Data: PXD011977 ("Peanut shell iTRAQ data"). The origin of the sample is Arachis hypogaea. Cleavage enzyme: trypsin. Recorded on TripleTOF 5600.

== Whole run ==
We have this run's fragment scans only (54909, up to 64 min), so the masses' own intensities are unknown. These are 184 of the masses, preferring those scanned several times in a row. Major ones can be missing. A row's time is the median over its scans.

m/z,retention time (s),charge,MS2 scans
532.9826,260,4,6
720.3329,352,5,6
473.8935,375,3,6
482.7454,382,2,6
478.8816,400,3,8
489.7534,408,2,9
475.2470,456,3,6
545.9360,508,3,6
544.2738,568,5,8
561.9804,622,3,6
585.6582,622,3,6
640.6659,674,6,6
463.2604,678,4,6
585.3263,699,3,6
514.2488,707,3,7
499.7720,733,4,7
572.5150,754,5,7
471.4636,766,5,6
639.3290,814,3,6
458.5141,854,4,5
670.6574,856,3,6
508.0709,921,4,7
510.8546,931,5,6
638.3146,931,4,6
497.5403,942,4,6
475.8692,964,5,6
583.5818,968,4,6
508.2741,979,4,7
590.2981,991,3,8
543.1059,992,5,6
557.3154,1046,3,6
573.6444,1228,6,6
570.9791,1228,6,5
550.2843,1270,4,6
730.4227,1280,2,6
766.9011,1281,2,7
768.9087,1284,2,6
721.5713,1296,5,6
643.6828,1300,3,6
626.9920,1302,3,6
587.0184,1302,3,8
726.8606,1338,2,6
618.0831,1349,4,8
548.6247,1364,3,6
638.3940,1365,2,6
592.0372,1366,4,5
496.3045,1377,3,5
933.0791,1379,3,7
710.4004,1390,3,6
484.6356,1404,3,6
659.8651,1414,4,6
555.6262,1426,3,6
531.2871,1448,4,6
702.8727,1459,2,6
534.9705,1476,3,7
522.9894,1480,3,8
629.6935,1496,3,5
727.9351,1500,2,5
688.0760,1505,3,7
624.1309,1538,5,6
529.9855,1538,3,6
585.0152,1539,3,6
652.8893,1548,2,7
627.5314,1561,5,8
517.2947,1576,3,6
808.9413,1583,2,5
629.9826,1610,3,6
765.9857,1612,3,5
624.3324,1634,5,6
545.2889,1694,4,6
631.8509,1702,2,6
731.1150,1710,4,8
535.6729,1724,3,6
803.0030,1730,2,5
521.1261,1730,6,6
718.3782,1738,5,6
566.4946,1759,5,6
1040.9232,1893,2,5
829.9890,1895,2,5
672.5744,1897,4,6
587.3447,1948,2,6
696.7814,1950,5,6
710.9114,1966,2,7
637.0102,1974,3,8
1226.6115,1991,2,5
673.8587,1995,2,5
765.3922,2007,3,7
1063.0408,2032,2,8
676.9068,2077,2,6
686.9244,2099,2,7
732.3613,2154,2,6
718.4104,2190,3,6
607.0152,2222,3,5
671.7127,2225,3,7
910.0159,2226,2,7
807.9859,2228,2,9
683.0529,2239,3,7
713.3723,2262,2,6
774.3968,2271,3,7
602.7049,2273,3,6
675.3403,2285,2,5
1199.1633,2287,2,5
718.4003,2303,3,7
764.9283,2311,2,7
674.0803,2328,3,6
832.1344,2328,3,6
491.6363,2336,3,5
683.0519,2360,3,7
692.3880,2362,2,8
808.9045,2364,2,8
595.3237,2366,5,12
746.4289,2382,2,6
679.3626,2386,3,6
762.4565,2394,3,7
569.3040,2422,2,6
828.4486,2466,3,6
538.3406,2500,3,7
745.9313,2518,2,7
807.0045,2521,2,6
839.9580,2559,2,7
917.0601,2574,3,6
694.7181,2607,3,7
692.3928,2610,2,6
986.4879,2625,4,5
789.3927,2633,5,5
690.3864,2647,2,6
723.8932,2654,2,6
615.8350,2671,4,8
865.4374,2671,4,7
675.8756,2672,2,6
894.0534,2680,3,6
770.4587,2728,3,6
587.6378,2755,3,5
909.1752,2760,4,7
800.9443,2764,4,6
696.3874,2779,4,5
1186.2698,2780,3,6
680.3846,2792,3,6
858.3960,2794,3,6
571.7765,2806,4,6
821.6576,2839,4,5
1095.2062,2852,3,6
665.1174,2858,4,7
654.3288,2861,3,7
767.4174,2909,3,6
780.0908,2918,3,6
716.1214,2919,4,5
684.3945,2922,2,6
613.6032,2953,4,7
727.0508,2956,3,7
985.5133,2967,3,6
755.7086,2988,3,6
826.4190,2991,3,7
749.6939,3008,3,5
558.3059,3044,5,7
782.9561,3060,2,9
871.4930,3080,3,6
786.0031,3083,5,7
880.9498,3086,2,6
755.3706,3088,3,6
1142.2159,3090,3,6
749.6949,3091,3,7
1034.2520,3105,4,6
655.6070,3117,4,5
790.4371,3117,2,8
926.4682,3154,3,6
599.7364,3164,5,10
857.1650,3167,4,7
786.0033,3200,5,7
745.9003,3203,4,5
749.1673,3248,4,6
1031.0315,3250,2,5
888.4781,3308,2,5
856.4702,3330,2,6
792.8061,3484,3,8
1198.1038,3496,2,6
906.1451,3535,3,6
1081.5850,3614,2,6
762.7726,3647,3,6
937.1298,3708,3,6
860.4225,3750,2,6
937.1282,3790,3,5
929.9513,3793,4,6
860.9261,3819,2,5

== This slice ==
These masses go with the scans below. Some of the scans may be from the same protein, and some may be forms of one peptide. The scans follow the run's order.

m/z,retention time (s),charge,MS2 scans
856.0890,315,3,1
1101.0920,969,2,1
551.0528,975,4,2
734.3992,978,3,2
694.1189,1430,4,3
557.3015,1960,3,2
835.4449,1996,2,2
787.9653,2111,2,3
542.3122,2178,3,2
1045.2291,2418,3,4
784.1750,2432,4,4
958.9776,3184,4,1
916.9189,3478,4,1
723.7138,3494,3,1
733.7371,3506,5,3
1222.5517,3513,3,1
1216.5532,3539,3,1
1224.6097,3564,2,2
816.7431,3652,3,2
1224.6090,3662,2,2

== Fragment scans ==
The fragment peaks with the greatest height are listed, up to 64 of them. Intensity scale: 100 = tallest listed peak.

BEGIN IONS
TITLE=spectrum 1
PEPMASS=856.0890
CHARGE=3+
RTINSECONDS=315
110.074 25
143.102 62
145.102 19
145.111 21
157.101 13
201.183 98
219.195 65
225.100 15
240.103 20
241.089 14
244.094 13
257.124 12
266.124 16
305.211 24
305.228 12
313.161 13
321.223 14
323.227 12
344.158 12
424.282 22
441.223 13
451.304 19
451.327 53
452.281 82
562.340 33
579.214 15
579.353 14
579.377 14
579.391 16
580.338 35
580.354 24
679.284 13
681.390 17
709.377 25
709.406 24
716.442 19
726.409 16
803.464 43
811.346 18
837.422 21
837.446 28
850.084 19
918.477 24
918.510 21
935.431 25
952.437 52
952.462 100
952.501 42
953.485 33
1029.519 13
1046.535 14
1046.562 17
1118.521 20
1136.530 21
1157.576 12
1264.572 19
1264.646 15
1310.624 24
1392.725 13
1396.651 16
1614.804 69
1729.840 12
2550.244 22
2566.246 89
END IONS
Fragment ions: [(451.33, "y1 +K(+304.21)"), (579.38, "y2 +Q"), (716.44, "y3 +H"), (803.46, "y4 +S"), (918.51, "y5 +D"), (1046.56, "y6 +Q"), (562.34, "y2-NH3"), (1157.58, "y7-NH3"), (1029.52, "b6-H2O"), (110.07, "immonium H")]
Likeliest peptide: (+304.21)-LQEEDQSQQQQDSHQK(+304.21) with an M+2 precursor (more likely than not); else (+304.21)-LQ(+0.98)EEDQSQQQQDSHQK(+304.21) with an M+1 precursor (less likely); else (+304.21)-LQEEDQ(+0.98)SQQQQDSHQK(+304.21) with an M+1 precursor (less likely)
A deamidated peptide is hard to tell from a heavier isotope of the unmodified one.

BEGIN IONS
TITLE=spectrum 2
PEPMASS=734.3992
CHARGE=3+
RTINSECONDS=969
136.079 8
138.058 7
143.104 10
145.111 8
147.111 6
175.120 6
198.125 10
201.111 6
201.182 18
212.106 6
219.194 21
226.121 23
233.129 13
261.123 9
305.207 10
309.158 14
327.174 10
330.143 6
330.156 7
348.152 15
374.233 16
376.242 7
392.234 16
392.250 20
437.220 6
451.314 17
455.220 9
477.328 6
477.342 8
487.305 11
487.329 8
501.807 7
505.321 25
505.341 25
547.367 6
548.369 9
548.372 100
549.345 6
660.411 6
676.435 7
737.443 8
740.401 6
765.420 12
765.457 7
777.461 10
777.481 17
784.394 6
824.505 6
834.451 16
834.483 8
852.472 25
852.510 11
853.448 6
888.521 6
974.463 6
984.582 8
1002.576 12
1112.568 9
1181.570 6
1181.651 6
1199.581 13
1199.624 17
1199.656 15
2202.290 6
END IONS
Fragment ions: [(451.31, "y1 +K(+304.21)"), (548.37, "y2 +P"), (676.44, "y3 +Q"), (777.48, "y4 +T"), (1002.58, "y6 +PQ"), (501.81, "y6++"), (392.25, "b1 +(+304.21)-S"), (505.32, "b2 +L"), (765.46, "b4 +PY"), (852.47, "b5 +S"), (1199.62, "b8 +PYS"), (888.52, "y5-NH3"), (984.58, "y6-H2O"), (834.45, "b5-H2O"), (477.33, "a2")]
Likeliest peptide: (+304.21)-SLPYSPYSPQTQPK(+304.21) (almost certain)

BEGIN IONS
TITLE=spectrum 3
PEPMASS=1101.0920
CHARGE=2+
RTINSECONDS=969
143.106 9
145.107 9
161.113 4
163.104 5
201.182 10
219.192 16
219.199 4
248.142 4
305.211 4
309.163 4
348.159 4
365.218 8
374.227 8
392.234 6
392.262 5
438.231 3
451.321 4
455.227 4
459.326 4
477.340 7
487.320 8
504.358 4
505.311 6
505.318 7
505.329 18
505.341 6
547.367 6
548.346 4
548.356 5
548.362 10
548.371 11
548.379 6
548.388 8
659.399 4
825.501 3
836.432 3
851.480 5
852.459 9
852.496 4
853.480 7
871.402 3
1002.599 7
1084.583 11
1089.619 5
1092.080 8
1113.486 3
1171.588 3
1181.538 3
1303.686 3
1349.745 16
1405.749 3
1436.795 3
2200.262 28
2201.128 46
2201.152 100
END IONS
Same neutral mass as scan 2, in a different charge state and at about the same time. Shared peaks include scan 2's b2, y1, y2 and y6.
Fragment ions: [(451.32, "y1 +K(+304.21)"), (548.37, "y2 +P"), (1002.60, "y6"), (1089.62, "y7 +S"), (1349.75, "y9 +PY"), (1436.80, "y10 +S"), (505.33, "b2 +(+304.21)-SL"), (852.50, "b5 +PYS"), (659.40, "y3-NH3"), (487.32, "b2-H2O"), (477.34, "a2"), (1092.08, "p-H2O++")]
Likeliest peptide: (+304.21)-SLPYSPYSPQTQPK(+304.21) (almost certain)

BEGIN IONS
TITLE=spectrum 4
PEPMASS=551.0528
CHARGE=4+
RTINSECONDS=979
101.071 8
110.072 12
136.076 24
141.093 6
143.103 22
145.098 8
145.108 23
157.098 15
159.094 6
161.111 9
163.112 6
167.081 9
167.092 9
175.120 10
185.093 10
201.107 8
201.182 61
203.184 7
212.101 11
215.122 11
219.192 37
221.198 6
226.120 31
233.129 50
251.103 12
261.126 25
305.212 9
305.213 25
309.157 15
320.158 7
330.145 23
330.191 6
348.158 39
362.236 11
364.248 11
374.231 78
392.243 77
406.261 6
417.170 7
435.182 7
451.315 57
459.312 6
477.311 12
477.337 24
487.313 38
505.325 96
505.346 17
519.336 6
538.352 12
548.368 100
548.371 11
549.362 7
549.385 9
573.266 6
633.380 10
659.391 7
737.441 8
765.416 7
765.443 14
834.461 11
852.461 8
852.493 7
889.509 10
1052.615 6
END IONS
Same neutral mass as scan 2, in a different charge state and at about the same time. The peaks in common include that scan's b1, b2, b4, b5, y1 and y2.
Fragment ions: [(451.32, "y1 +K(+304.21)"), (548.37, "y2 +P"), (392.24, "b1 +(+304.21)-S"), (505.33, "b2 +L"), (765.44, "b4 +PY"), (852.46, "b5 +S"), (659.39, "y3-NH3"), (487.31, "b2-H2O"), (834.46, "b5-H2O"), (364.25, "a1"), (477.34, "a2"), (737.44, "a4"), (435.18, "SPYS internal"), (573.27, "PYSPQ internal"), (101.07, "immonium Q"), (136.08, "immonium Y"), (305.21, "cleaved tag")]
Likeliest peptide: (+304.21)-SLPYSPYSPQTQPK(+304.21) (highly likely)

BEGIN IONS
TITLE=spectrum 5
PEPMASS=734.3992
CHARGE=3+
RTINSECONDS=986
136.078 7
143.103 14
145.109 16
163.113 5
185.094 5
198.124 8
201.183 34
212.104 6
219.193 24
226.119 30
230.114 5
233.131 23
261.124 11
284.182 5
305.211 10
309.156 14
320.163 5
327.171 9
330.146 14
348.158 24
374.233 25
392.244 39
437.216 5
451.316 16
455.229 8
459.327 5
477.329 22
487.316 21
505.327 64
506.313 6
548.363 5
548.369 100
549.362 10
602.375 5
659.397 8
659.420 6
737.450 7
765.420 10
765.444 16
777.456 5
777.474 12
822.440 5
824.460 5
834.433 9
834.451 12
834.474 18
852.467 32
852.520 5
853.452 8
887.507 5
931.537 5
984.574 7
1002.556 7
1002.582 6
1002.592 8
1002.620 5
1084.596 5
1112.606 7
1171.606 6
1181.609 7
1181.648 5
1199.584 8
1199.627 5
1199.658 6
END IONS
The same precursor as scan 2 and at about the same time. Shared peaks include that scan's b2, b4, b5, b8, y1, y2, y4 and y6.
Fragment ions: [(451.32, "y1 +K(+304.21)"), (548.37, "y2 +P"), (777.47, "y4 +TQ"), (1002.59, "y6 +PQ"), (392.24, "b1 +(+304.21)-S"), (505.33, "b2 +L"), (602.38, "b3 +P"), (765.44, "b4 +Y"), (852.47, "b5 +S"), (1112.61, "b7 +PY"), (1199.63, "b8 +S"), (659.40, "y3-NH3"), (984.57, "y6-H2O"), (487.32, "b2-H2O"), (834.47, "b5-H2O"), (1181.61, "b8-H2O"), (477.33, "a2"), (737.45, "a4"), (1084.60, "a7"), (185.09, "SP internal"), (198.12, "PQ-CO internal"), (212.10, "QT-H2O internal"), (226.12, "PQ internal"), (230.11, "QT internal"), (261.12, "PY internal"), (136.08, "immonium Y"), (305.21, "cleaved tag")]
Likeliest peptide: (+304.21)-SLPYSPYSPQTQPK(+304.21) (almost certain)

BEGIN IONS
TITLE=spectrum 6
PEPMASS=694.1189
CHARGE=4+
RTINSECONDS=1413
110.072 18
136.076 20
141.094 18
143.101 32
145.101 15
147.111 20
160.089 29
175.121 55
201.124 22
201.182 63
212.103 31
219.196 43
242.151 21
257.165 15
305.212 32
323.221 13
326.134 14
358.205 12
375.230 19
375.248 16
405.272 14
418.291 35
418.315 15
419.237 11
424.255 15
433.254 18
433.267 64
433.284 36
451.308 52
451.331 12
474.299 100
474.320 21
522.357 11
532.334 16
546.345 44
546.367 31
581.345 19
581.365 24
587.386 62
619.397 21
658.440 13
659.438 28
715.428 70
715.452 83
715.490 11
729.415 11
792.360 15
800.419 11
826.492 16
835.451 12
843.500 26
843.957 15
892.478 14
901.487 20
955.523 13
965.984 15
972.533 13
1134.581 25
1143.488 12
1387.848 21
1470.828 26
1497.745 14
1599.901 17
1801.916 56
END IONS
Fragment ions: [(175.12, "y1 +R"), (375.23, "y3 +TV"), (474.30, "y4 +V"), (587.39, "y5 +I"), (715.45, "y7 +GA"), (843.50, "y8 +Q"), (972.53, "y9 +E"), (433.27, "b1 +(+304.21)-Q"), (546.35, "b2 +I"), (659.44, "b3 +L"), (1470.83, "b10"), (1599.90, "b11 +E"), (843.96, "b12++ +S"), (1801.92, "b13 +D"), (901.49, "b13++"), (965.98, "b14++ +E"), (257.17, "y2-NH3"), (358.21, "y3-NH3"), (826.49, "y8-NH3"), (955.52, "y9-NH3"), (835.45, "b12-NH3++"), (892.48, "b13-H2O++"), (405.27, "a1"), (201.12, "VT internal"), (305.21, "cleaved tag")]
Likeliest peptide: (+304.21)-QILQNLRGENESDEQGAIVTVR (almost certain)

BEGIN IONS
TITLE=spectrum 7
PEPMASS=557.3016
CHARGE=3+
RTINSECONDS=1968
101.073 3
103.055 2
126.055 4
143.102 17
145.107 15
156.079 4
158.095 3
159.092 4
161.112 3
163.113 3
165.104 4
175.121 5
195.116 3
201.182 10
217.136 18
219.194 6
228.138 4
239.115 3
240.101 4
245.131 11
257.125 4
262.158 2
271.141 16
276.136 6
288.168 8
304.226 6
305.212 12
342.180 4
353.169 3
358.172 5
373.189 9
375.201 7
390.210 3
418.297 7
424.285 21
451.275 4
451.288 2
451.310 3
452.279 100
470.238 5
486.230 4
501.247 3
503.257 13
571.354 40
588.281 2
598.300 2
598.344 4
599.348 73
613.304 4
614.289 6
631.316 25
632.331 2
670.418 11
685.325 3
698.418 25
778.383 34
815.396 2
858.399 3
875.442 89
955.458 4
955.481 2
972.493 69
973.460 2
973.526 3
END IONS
Fragment ions: [(175.12, "y1 +R"), (288.17, "y2 +P(+15.99)"), (375.20, "y3 +S"), (503.26, "y4 +Q"), (631.32, "y5 +Q"), (778.38, "y6 +F"), (875.44, "y7 +P"), (972.49, "y8 +P"), (452.28, "b1 +(+304.21)-F"), (599.35, "b2 +F"), (698.42, "b3 +V"), (158.10, "y1-NH3"), (271.14, "y2-NH3"), (358.17, "y3-NH3"), (486.23, "y4-NH3"), (613.30, "y5-H2O"), (614.29, "y5-NH3"), (858.40, "y7-NH3"), (955.46, "y8-NH3"), (424.29, "a1"), (571.35, "a2"), (670.42, "a3"), (217.14, "PF-CO internal"), (245.13, "PF internal"), (257.13, "QQ internal"), (276.14, "FQ internal"), (342.18, "PPF internal"), (373.19, "PFQ internal"), (470.24, "PPFQ internal"), (501.25, "PFQQ internal"), (588.28, "PFQQS internal"), (598.30, "PPFQQ internal"), (305.21, "cleaved tag")]
Likeliest peptide: (+304.21)-FFVPPFQQSP(+15.99)R (highly likely)

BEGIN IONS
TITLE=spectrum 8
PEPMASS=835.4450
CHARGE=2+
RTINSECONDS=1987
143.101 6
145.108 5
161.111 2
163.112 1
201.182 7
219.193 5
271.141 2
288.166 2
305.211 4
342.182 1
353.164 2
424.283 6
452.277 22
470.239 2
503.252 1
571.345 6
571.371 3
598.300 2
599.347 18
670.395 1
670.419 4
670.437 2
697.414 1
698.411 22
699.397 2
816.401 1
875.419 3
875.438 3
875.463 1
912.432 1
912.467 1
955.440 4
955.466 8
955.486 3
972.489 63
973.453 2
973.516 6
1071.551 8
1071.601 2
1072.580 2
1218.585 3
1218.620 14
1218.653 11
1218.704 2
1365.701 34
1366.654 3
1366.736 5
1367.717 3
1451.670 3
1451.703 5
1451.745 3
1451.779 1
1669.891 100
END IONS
Same neutral mass as scan 7, at another charge and at about the same time. The peaks in common include scan 7's b1, b2, b3, y2, y4, y7 and y8.
Fragment ions: [(288.17, "y2 +P(+15.99)R"), (503.25, "y4 +QS"), (875.44, "y7 +PFQ"), (972.49, "y8 +P"), (1071.55, "y9 +V"), (1218.62, "y10 +F"), (452.28, "b1 +(+304.21)-F"), (599.35, "b2 +F"), (698.41, "b3 +V"), (271.14, "y2-NH3"), (955.47, "y8-NH3"), (1365.70, "b9-NH3"), (424.28, "a1"), (571.35, "a2"), (670.42, "a3"), (1669.89, "p"), (342.18, "PPF internal"), (470.24, "PPFQ internal"), (598.30, "PPFQQ internal"), (305.21, "cleaved tag")]
Likeliest peptide: (+304.21)-FFVPPFQQSP(+15.99)R (more likely than not)

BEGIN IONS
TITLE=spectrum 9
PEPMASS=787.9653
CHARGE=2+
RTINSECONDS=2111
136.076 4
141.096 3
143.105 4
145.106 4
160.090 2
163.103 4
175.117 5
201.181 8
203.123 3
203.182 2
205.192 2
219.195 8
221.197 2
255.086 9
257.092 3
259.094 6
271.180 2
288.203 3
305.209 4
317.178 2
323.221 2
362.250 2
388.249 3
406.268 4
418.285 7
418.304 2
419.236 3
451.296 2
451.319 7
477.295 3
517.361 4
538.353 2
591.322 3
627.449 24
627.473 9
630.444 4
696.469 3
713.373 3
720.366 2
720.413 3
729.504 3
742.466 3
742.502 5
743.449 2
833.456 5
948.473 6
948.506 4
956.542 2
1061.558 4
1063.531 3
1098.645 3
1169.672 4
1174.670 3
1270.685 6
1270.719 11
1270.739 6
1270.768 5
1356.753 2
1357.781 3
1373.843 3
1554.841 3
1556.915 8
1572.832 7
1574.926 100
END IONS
Fragment ions: [(175.12, "y1 +R"), (288.20, "y2 +L"), (627.45, "y5 +LLI"), (742.47, "y6 +N(+0.98)"), (1098.65, "y9 +NEL"), (1169.67, "y10 +A"), (406.27, "b1 +(+304.21)-T"), (477.30, "b2 +A"), (720.37, "b4 +NE"), (833.46, "b5 +L"), (948.51, "b6 +N(+0.98)"), (1061.56, "b7 +L"), (1174.67, "b8 +L"), (271.18, "y2-NH3"), (1270.72, "b9-NH3"), (1574.93, "p"), (305.21, "cleaved tag")]
Likeliest peptide: (+304.21)-TANELN(+0.98)LLILR (almost certain)

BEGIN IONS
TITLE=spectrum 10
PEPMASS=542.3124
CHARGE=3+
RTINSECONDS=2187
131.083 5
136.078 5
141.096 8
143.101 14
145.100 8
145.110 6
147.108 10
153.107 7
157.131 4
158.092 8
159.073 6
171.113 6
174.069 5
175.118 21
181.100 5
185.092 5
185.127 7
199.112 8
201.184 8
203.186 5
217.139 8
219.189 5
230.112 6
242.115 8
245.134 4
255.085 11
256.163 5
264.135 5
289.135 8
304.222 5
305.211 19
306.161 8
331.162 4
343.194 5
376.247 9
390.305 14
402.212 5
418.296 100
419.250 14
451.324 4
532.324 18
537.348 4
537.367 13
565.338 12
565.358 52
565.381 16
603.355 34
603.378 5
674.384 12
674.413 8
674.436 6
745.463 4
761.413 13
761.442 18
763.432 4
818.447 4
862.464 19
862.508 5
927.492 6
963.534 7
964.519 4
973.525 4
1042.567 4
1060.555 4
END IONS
Fragment ions: [(175.12, "y1 +R"), (306.16, "y2 +M"), (419.25, "y3 +L"), (532.32, "y4 +I"), (603.36, "y5 +A"), (674.41, "y6 +A"), (761.44, "y7 +S"), (963.53, "y9 +TT"), (418.30, "b1 +(+304.21)-I"), (565.36, "b2 +F"), (158.09, "y1-NH3"), (289.14, "y2-NH3"), (402.21, "y3-NH3"), (1042.57, "y10-H2O"), (745.46, "b4-H2O"), (390.31, "a1"), (537.37, "a2"), (185.13, "AI internal"), (217.14, "LM-CO internal"), (230.11, "SAA internal"), (245.13, "LM internal"), (331.16, "TSAA internal"), (305.21, "cleaved tag")]
Likeliest peptide: (+304.21)-IFPTTSAAILMR (almost certain)

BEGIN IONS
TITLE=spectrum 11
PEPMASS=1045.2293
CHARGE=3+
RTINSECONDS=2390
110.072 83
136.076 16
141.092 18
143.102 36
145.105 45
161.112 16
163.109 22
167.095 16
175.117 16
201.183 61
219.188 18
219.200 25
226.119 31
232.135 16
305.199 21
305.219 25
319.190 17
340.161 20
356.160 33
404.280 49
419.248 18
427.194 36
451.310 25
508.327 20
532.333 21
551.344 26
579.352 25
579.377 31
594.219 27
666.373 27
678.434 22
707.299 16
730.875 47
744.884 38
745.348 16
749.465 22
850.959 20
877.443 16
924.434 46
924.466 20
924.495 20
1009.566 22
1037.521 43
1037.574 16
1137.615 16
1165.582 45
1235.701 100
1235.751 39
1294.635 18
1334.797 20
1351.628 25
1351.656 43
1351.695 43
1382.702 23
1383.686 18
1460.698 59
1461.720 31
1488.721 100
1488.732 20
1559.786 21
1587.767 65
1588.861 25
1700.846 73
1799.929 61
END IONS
Fragment ions: [(451.31, "y1 +K(+304.21)"), (508.33, "y2 +G"), (579.38, "y3 +A"), (678.43, "y4 +V"), (749.47, "y5 +A"), (1235.70, "y9"), (1334.80, "y10 +V"), (404.28, "b1 +(+304.21)-V"), (551.34, "b2 +F"), (666.37, "b3 +D"), (924.47, "b5 +EE"), (1037.52, "b6 +L"), (1165.58, "b7 +Q"), (1294.64, "b8 +E"), (1351.66, "b9 +G"), (1488.73, "b10 +H"), (1587.77, "b11 +V"), (1700.85, "b12 +L"), (850.96, "b12++"), (1799.93, "b13 +V"), (1559.79, "a11"), (340.16, "PQN internal"), (110.07, "immonium H")]
Likeliest peptide: (+304.21)-VFDEELQEGHVLVVPQNFAVAGK(+304.21) (almost certain)

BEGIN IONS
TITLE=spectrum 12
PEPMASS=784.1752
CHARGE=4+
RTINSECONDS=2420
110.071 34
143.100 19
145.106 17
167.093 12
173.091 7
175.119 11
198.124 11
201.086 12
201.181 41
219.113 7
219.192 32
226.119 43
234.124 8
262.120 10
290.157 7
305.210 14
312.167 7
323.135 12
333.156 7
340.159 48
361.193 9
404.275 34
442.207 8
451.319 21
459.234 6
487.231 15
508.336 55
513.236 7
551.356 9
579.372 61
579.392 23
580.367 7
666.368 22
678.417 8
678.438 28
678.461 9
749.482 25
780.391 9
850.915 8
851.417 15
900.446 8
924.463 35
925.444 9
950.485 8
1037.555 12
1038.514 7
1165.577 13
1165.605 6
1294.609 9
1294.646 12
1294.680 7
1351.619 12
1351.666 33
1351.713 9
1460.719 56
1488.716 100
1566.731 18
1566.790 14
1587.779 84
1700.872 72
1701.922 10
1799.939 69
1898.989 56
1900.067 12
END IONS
Same neutral mass as scan 11, at another charge. Recurring here: that scan's b11, b12, b13, y1, y2, y3, y4 and y5.
Fragment ions: [(451.32, "y1 +K(+304.21)"), (508.34, "y2 +G"), (579.37, "y3 +A"), (678.44, "y4 +V"), (749.48, "y5 +A"), (404.28, "b1 +(+304.21)-V"), (551.36, "b2 +F"), (666.37, "b3 +D"), (924.46, "b5 +EE"), (1037.56, "b6 +L"), (1165.61, "b7 +Q"), (1294.65, "b8 +E"), (1351.67, "b9 +G"), (1488.72, "b10 +H"), (1587.78, "b11 +V"), (1700.87, "b12 +L"), (1799.94, "b13 +V"), (1898.99, "b14 +V"), (1460.72, "a10"), (198.12, "PQ-CO internal"), (219.11, "FA internal"), (226.12, "PQ internal"), (333.16, "NFA internal"), (340.16, "PQN internal"), (487.23, "PQNF internal"), (110.07, "immonium H"), (305.21, "cleaved tag")]
Likeliest peptide: (+304.21)-VFDEELQEGHVLVVPQNFAVAGK(+304.21) (almost certain)

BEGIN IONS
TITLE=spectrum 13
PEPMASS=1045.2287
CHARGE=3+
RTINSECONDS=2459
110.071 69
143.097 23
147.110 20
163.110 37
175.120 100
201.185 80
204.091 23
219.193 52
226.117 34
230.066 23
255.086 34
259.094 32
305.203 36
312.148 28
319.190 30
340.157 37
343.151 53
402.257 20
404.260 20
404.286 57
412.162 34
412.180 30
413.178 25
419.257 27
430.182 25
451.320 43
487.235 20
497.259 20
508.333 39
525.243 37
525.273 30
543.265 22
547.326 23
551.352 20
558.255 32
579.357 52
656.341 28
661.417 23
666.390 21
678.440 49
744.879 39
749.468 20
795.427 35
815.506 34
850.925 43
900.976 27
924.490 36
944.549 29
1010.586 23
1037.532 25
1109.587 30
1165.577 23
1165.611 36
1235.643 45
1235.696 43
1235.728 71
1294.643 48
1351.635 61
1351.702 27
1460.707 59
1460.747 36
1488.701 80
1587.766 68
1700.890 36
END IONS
The same precursor as scan 11. The peaks in common include scan 11's b9, b10, b11, y1, y2, y4, y5 and y9.
Fragment ions: [(451.32, "y1 +K(+304.21)"), (508.33, "y2 +G"), (678.44, "y4 +VA"), (749.47, "y5 +A"), (1010.59, "y7 +NF"), (1235.70, "y9 +PQ"), (404.29, "b1 +(+304.21)-V"), (551.35, "b2 +F"), (795.43, "b4 +DE"), (1037.53, "b6 +EL"), (1165.61, "b7 +Q"), (1294.64, "b8 +E"), (1351.64, "b9 +G"), (1488.70, "b10 +H"), (744.88, "b10++"), (1587.77, "b11 +V"), (1700.89, "b12 +L"), (850.93, "b12++"), (661.42, "y4-NH3"), (340.16, "PQN internal"), (110.07, "immonium H")]
Likeliest peptide: (+304.21)-VFDEELQEGHVLVVPQNFAVAGK(+304.21) (almost certain)

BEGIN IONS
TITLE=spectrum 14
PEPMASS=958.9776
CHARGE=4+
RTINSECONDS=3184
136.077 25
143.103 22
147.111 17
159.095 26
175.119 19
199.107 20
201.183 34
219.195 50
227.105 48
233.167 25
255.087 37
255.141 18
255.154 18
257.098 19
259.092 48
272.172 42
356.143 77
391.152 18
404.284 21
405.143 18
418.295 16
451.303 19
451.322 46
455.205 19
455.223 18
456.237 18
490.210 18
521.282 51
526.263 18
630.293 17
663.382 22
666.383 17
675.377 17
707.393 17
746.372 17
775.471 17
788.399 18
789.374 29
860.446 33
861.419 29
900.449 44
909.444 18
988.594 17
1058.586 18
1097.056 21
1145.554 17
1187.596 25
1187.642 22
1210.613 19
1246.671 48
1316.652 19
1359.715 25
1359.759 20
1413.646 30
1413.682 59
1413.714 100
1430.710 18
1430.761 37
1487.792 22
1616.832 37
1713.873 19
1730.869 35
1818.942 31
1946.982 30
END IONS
Fragment ions: [(175.12, "y1 +R"), (521.28, "b2 +(+304.21)-TD"), (1246.67, "b9"), (1359.76, "b10 +L"), (1430.76, "b11 +A"), (1487.79, "b12 +G"), (1616.83, "b13 +E"), (1730.87, "b14 +N"), (909.44, "b15++ +S"), (1413.71, "b24++"), (707.39, "b11-NH3++"), (1713.87, "b14-NH3"), (900.45, "b15-H2O++"), (356.14, "PEE internal"), (136.08, "immonium Y")]
Likeliest peptide: (+304.21)-TDSRPSIANLAGENSVIDNLPEEVVANSYGLQR (about even)

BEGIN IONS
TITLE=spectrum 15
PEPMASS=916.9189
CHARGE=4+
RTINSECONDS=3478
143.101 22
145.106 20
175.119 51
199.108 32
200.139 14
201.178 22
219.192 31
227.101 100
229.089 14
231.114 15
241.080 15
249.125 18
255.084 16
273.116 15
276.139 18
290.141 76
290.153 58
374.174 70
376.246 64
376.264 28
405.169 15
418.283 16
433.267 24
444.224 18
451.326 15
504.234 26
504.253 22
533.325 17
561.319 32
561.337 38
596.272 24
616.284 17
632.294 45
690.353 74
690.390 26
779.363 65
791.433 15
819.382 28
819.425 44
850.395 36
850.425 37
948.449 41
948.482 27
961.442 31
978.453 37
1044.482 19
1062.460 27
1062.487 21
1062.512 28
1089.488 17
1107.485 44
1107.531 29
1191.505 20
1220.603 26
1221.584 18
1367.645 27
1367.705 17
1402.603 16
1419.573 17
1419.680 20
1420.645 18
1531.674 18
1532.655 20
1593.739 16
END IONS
Fragment ions: [(175.12, "y1 +R"), (290.14, "y2 +D"), (405.17, "y3 +D"), (504.23, "y4 +V"), (632.29, "y5 +Q"), (779.36, "y6 +F"), (850.40, "y7 +A"), (978.45, "y8 +Q"), (1107.49, "y9 +E"), (1367.65, "y11 +FL"), (1593.74, "y13 +PE"), (376.25, "b1 +(+304.21)-A"), (433.27, "b2 +G"), (561.32, "b3 +Q"), (690.35, "b4 +E"), (948.45, "b6 +EE"), (1062.49, "b7 +N"), (273.12, "y2-NH3"), (961.44, "y8-NH3"), (1089.49, "y9-H2O"), (1044.48, "b7-H2O"), (1402.60, "b11-NH3"), (533.33, "a3"), (199.11, "TP internal"), (227.10, "PE internal"), (229.09, "GGN internal")]
Likeliest peptide: (+304.21)-AGQEEENEGGNIFSGFTPEFLEQAFQVDDR (almost certain)

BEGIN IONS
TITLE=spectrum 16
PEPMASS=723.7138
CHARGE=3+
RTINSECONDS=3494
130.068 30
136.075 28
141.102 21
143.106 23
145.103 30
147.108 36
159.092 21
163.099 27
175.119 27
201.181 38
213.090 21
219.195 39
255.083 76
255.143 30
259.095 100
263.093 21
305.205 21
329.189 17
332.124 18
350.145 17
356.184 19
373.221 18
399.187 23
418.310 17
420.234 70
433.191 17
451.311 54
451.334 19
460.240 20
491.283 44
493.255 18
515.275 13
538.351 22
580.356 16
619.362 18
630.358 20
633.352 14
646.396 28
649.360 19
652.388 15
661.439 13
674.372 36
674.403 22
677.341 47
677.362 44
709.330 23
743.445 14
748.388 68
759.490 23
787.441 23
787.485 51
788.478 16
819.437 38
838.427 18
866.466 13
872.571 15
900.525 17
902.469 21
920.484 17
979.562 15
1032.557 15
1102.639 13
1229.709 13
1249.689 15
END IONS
Fragment ions: [(175.12, "y1 +R"), (373.22, "y3 +TP"), (1249.69, "y11"), (420.23, "b1 +(+304.21)-D"), (491.28, "b2 +A"), (677.36, "b3 +W"), (748.39, "b4 +A"), (819.44, "b5 +A"), (920.48, "b6 +T"), (255.14, "y2-NH3"), (866.47, "y16-H2O++"), (902.47, "b6-H2O"), (649.36, "a3"), (159.09, "immonium W")]
Likeliest peptide: (+304.21)-DAWAATFDSLLTLSTPR (almost certain)

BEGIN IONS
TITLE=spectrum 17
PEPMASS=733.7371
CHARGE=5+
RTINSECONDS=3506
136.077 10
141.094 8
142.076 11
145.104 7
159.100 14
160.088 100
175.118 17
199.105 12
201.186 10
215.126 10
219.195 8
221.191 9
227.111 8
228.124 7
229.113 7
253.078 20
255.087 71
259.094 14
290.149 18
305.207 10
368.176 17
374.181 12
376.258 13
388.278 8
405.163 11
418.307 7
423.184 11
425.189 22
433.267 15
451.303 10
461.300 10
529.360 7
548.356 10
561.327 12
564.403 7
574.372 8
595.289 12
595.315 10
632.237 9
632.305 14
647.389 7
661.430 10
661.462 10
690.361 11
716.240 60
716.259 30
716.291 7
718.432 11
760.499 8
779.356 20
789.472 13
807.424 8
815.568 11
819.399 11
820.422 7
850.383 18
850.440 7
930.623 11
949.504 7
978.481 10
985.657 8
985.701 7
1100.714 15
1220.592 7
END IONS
The same neutral mass as scan 15, in a different charge state and at about the same time. The peaks in common include that scan's b2, b3, b4, y1, y2, y3, y5 and y6.
Fragment ions: [(175.12, "y1 +R"), (290.15, "y2 +D"), (405.16, "y3 +D"), (632.31, "y5 +QV"), (779.36, "y6 +F"), (978.48, "y8 +QA"), (1220.59, "y10 +LE"), (433.27, "b2 +(+304.21)-AG"), (561.33, "b3 +Q"), (690.36, "b4 +E"), (819.40, "b5 +E")]
Likeliest peptide: (+304.21)-AGQEEENEGGNIFSGFTPEFLEQAFQVDDR (highly likely)

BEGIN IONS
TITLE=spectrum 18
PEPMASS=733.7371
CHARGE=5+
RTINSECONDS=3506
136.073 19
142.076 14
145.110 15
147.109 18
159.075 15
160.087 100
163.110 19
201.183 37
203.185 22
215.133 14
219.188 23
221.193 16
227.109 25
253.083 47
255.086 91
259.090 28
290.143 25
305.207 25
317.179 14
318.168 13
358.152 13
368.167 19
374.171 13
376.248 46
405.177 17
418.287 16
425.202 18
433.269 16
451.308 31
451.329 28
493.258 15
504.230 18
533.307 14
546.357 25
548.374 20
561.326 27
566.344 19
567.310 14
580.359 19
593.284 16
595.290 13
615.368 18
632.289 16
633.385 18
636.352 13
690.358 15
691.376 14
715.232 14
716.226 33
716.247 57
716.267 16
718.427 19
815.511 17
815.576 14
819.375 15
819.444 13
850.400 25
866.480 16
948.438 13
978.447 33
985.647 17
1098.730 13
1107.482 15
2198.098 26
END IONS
Same precursor as scan 17 and at about the same time. Shared peaks include that scan's b2, b3, b4, y2 and y5.
Fragment ions: [(290.14, "y2 +DR"), (405.18, "y3 +D"), (504.23, "y4 +V"), (632.29, "y5 +Q"), (850.40, "y7 +AF"), (978.45, "y8 +Q"), (1107.48, "y9 +E"), (376.25, "b1 +(+304.21)-A"), (433.27, "b2 +G"), (561.33, "b3 +Q"), (690.36, "b4 +E"), (948.44, "b6 +EE")]
Likeliest peptide: (+304.21)-AGQEEENEGGNIFSGFTPEFLEQAFQVDDR (highly likely)

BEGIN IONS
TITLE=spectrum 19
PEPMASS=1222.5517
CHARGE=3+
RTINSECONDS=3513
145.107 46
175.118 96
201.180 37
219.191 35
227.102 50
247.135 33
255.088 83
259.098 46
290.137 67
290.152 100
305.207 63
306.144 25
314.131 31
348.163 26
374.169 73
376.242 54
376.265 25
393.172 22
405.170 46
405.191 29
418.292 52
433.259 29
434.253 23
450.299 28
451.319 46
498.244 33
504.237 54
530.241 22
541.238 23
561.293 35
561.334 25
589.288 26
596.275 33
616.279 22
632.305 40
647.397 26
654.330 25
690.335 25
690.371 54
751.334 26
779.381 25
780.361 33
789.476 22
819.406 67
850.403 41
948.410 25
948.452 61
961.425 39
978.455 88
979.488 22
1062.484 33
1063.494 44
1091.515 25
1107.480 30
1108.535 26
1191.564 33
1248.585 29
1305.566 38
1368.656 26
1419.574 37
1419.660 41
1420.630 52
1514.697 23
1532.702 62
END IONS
Fragment ions: [(175.12, "y1 +R"), (405.17, "y3 +DD"), (504.24, "y4 +V"), (632.31, "y5 +Q"), (779.38, "y6 +F"), (850.40, "y7 +A"), (978.46, "y8 +Q"), (376.24, "b1 +(+304.21)-A"), (561.33, "b3 +GQ"), (690.37, "b4 +E"), (819.41, "b5 +E"), (948.45, "b6 +E"), (1063.49, "b7 +D"), (1420.63, "b11"), (961.43, "y8-NH3"), (306.14, "GFT internal"), (374.17, "PEF internal")]
Likeliest peptide: (+304.21)-AGQEEEDEGGNIFSGFTPEFLEQAFQVDDR (more likely than not); else (+304.21)-AGQEEENEGGNIFSGFTPEFLEQAFQVDDR with an M+1 precursor (less likely)
Different peptides fit this precursor.

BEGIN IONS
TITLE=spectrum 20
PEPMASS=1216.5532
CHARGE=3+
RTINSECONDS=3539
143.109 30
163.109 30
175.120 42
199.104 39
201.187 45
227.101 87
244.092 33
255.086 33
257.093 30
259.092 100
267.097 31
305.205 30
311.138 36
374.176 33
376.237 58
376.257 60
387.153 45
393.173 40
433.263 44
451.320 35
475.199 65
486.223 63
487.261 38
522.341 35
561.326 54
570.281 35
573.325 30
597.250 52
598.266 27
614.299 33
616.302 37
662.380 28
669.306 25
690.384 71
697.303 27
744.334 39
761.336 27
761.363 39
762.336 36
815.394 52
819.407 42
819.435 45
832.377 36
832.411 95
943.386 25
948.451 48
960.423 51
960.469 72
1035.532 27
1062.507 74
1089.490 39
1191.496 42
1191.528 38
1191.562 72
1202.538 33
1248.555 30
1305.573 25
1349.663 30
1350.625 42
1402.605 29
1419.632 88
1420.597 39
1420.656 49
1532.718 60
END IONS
Fragment ions: [(175.12, "y1 +R"), (486.22, "y4 +VD(-18.01)D"), (614.30, "y5 +Q"), (761.36, "y6 +F"), (832.41, "y7 +A"), (960.47, "y8 +Q"), (1089.49, "y9 +E"), (1349.66, "y11 +FL"), (1350.63, "y24++"), (376.26, "b1 +(+304.21)-A"), (561.33, "b3 +GQ"), (690.38, "b4 +E"), (819.41, "b5 +E"), (948.45, "b6 +E"), (1420.60, "b11"), (744.33, "y6-NH3"), (1191.56, "y21-NH3++"), (1402.61, "b11-H2O"), (662.38, "a4"), (374.18, "PEF internal"), (387.15, "QEE internal"), (487.26, "PEFL internal"), (616.30, "PEFLE internal")]
Likeliest peptide: (+304.21)-AGQEEEDEGGNIFSGFTPEFLEQAFQVD(-18.01)DR (less likely); else (+304.21)-AGQEEEDEGGNIFSGFTPEFLEQAFQVDD(-18.01)R (less likely)
Positional isomers that this scan does not fully resolve.

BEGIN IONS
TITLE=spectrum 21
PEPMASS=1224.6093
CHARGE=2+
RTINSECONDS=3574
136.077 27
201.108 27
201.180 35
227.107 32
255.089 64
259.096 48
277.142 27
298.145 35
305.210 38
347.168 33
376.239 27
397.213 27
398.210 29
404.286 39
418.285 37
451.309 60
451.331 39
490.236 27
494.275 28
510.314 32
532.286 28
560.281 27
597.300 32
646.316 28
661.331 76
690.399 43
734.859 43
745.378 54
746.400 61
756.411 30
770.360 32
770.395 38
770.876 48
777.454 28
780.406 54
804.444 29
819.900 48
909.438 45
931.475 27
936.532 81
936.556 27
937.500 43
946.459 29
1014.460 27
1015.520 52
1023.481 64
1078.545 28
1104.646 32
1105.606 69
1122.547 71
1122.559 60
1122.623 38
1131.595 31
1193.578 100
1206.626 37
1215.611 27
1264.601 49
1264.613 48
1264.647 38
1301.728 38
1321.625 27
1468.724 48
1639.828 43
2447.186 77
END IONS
Fragment ions: [(404.29, "b1 +(+304.21)-V"), (780.41, "b5"), (909.44, "b6 +E"), (1023.48, "b8 +GG"), (1122.56, "b9 +V"), (1193.58, "b10 +A"), (1264.65, "b11 +A"), (1468.72, "b13 +GF"), (1215.61, "p-H2O++"), (136.08, "immonium Y")]
Likeliest peptide: (+304.21)-VSSSDEGGVAAGFAVLDSVYLT (highly likely)

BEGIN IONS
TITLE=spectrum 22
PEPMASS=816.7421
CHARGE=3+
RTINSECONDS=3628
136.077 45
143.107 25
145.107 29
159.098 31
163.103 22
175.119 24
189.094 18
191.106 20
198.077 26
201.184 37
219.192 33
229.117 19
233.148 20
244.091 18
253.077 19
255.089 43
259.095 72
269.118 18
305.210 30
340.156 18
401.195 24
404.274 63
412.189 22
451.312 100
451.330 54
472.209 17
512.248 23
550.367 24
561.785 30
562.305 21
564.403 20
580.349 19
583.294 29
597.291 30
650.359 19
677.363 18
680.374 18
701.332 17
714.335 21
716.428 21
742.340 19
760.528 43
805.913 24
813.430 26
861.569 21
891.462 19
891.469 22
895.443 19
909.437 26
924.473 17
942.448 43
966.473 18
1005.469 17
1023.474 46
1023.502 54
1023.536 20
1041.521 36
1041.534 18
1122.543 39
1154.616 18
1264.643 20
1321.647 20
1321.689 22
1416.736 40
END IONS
Same neutral mass as scan 21, in a different charge state. The peaks in common include scan 21's b6, b8, b9 and b11.
Fragment ions: [(233.15, "y2 +LT"), (404.27, "b1 +(+304.21)-V"), (909.44, "b6"), (966.47, "b7 +G"), (1023.50, "b8 +G"), (1122.54, "b9 +V"), (1264.64, "b11 +AA"), (1321.65, "b12 +G"), (891.47, "y8-H2O"), (1005.47, "b8-H2O"), (136.08, "immonium Y"), (305.21, "cleaved tag")]
Likeliest peptide: (+304.21)-VSSSDEGGVAAGFAVLDSVYLT (highly likely)

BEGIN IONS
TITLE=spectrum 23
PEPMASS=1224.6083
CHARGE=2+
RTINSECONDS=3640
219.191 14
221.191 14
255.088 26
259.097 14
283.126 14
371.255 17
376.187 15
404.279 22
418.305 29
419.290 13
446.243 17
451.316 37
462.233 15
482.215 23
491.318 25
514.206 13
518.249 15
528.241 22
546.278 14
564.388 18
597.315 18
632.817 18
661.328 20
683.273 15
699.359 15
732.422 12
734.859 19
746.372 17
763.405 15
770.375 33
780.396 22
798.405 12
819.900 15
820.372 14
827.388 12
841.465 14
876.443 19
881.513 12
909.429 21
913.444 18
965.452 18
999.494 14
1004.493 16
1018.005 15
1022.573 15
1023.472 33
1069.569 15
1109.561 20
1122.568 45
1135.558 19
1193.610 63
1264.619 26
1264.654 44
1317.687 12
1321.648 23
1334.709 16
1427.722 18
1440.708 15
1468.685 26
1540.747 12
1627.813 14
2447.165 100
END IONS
The same precursor as scan 21. The peaks in common include scan 21's b1, b5, b6, b8, b9 and b11.
Fragment ions: [(404.28, "b1 +(+304.21)-V"), (491.32, "b2 +S"), (780.40, "b5 +SSD"), (909.43, "b6 +E"), (1023.47, "b8 +GG"), (1122.57, "b9 +V"), (1193.61, "b10 +A"), (1264.62, "b11 +A"), (1321.65, "b12 +G"), (1468.69, "b13 +F"), (1109.56, "y10-H2O")]
Likeliest peptide: (+304.21)-VSSSDEGGVAAGFAVLDSVYLT (highly likely)

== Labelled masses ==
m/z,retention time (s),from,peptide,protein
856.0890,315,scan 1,(+304.21)-LQEEDQSQQQQDSHQK(+304.21) with an M+2 precursor (uncertain),"a variant or close relative of Cupin type-1 domain-containing protein (A0A445CPR7), if the peptide is right"
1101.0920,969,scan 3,(+304.21)-SLPYSPYSPQTQPK(+304.21),a variant or close relative of Cupin type-1 domain-containing protein (A0A445CPR7)
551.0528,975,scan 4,(+304.21)-SLPYSPYSPQTQPK(+304.21),a variant or close relative of Cupin type-1 domain-containing protein (A0A445CPR7)
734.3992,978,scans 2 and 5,(+304.21)-SLPYSPYSPQTQPK(+304.21),a variant or close relative of Cupin type-1 domain-containing protein (A0A445CPR7)
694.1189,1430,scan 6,(+304.21)-QILQNLRGENESDEQGAIVTVR,a variant or close relative of Cupin type-1 domain-containing protein (A0A445CPR7)
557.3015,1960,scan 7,(+304.21)-FFVPPFQQSP(+15.99)R,a variant or close relative of Cupin type-1 domain-containing protein (A0A445CPR7)
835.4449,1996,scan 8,(+304.21)-FFVPPFQQSP(+15.99)R (uncertain),"a variant or close relative of Cupin type-1 domain-containing protein (A0A445CPR7), if the peptide is right"
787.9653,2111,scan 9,(+304.21)-TANELN(+0.98)LLILR,a variant or close relative of Cupin type-1 domain-containing protein (A0A445CPR7)
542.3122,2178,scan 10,(+304.21)-IFPTTSAAILMR,Glutathione synthetase (A0A444YK58)
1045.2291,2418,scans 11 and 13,(+304.21)-VFDEELQEGHVLVVPQNFAVAGK(+304.21),a variant or close relative of Cupin type-1 domain-containing protein (A0A445CPR7)
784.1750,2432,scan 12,(+304.21)-VFDEELQEGHVLVVPQNFAVAGK(+304.21),a variant or close relative of Cupin type-1 domain-containing protein (A0A445CPR7)
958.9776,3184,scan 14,(+304.21)-TDSRPSIANLAGENSVIDNLPEEVVANSYGLQR (uncertain),"a variant or close relative of Cupin type-1 domain-containing protein (A0A445CPR7), if the peptide is right"
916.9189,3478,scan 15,(+304.21)-AGQEEENEGGNIFSGFTPEFLEQAFQVDDR,a variant or close relative of Cupin type-1 domain-containing protein (A0A445CPR7)
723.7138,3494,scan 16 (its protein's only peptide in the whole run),(+304.21)-DAWAATFDSLLTLSTPR,Non-specific phospholipase (A0A445BND3) (rests on one peptide)
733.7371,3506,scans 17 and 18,(+304.21)-AGQEEENEGGNIFSGFTPEFLEQAFQVDDR,a variant or close relative of Cupin type-1 domain-containing protein (A0A445CPR7)
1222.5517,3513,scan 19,(+304.21)-AGQEEEDEGGNIFSGFTPEFLEQAFQVDDR (uncertain),"a variant or close relative of Cupin type-1 domain-containing protein (A0A445CPR7), if the peptide is right"
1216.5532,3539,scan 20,(+304.21)-AGQEEEDEGGNIFSGFTPEFLEQAFQVD(-18.01)DR (only a guess),"a variant or close relative of Cupin type-1 domain-containing protein (A0A445CPR7), if the peptide is right"
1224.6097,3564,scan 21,(+304.21)-VSSSDEGGVAAGFAVLDSVYLT,Glutathione synthetase (A0A444YK58)
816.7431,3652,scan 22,(+304.21)-VSSSDEGGVAAGFAVLDSVYLT,Glutathione synthetase (A0A444YK58)
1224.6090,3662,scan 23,(+304.21)-VSSSDEGGVAAGFAVLDSVYLT,Glutathione synthetase (A0A444YK58)

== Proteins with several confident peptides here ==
- Scans 2, 3, 4, 5, 6, 7, 9, 11, 12, 13, 15, 17 and 18: 6 peptides of Cupin type-1 domain-containing protein (Ahy_A06g027766, A0A445CPR7) or of its close relatives. Scans 1, 8, 14, 19 and 20 may belong here too.
- Scans 10, 21, 22 and 23: 2 peptides of Glutathione synthetase (Ahy_B06g081108, A0A444YK58). These scans cover residues 498-509 and 549-570 of its 570 residues.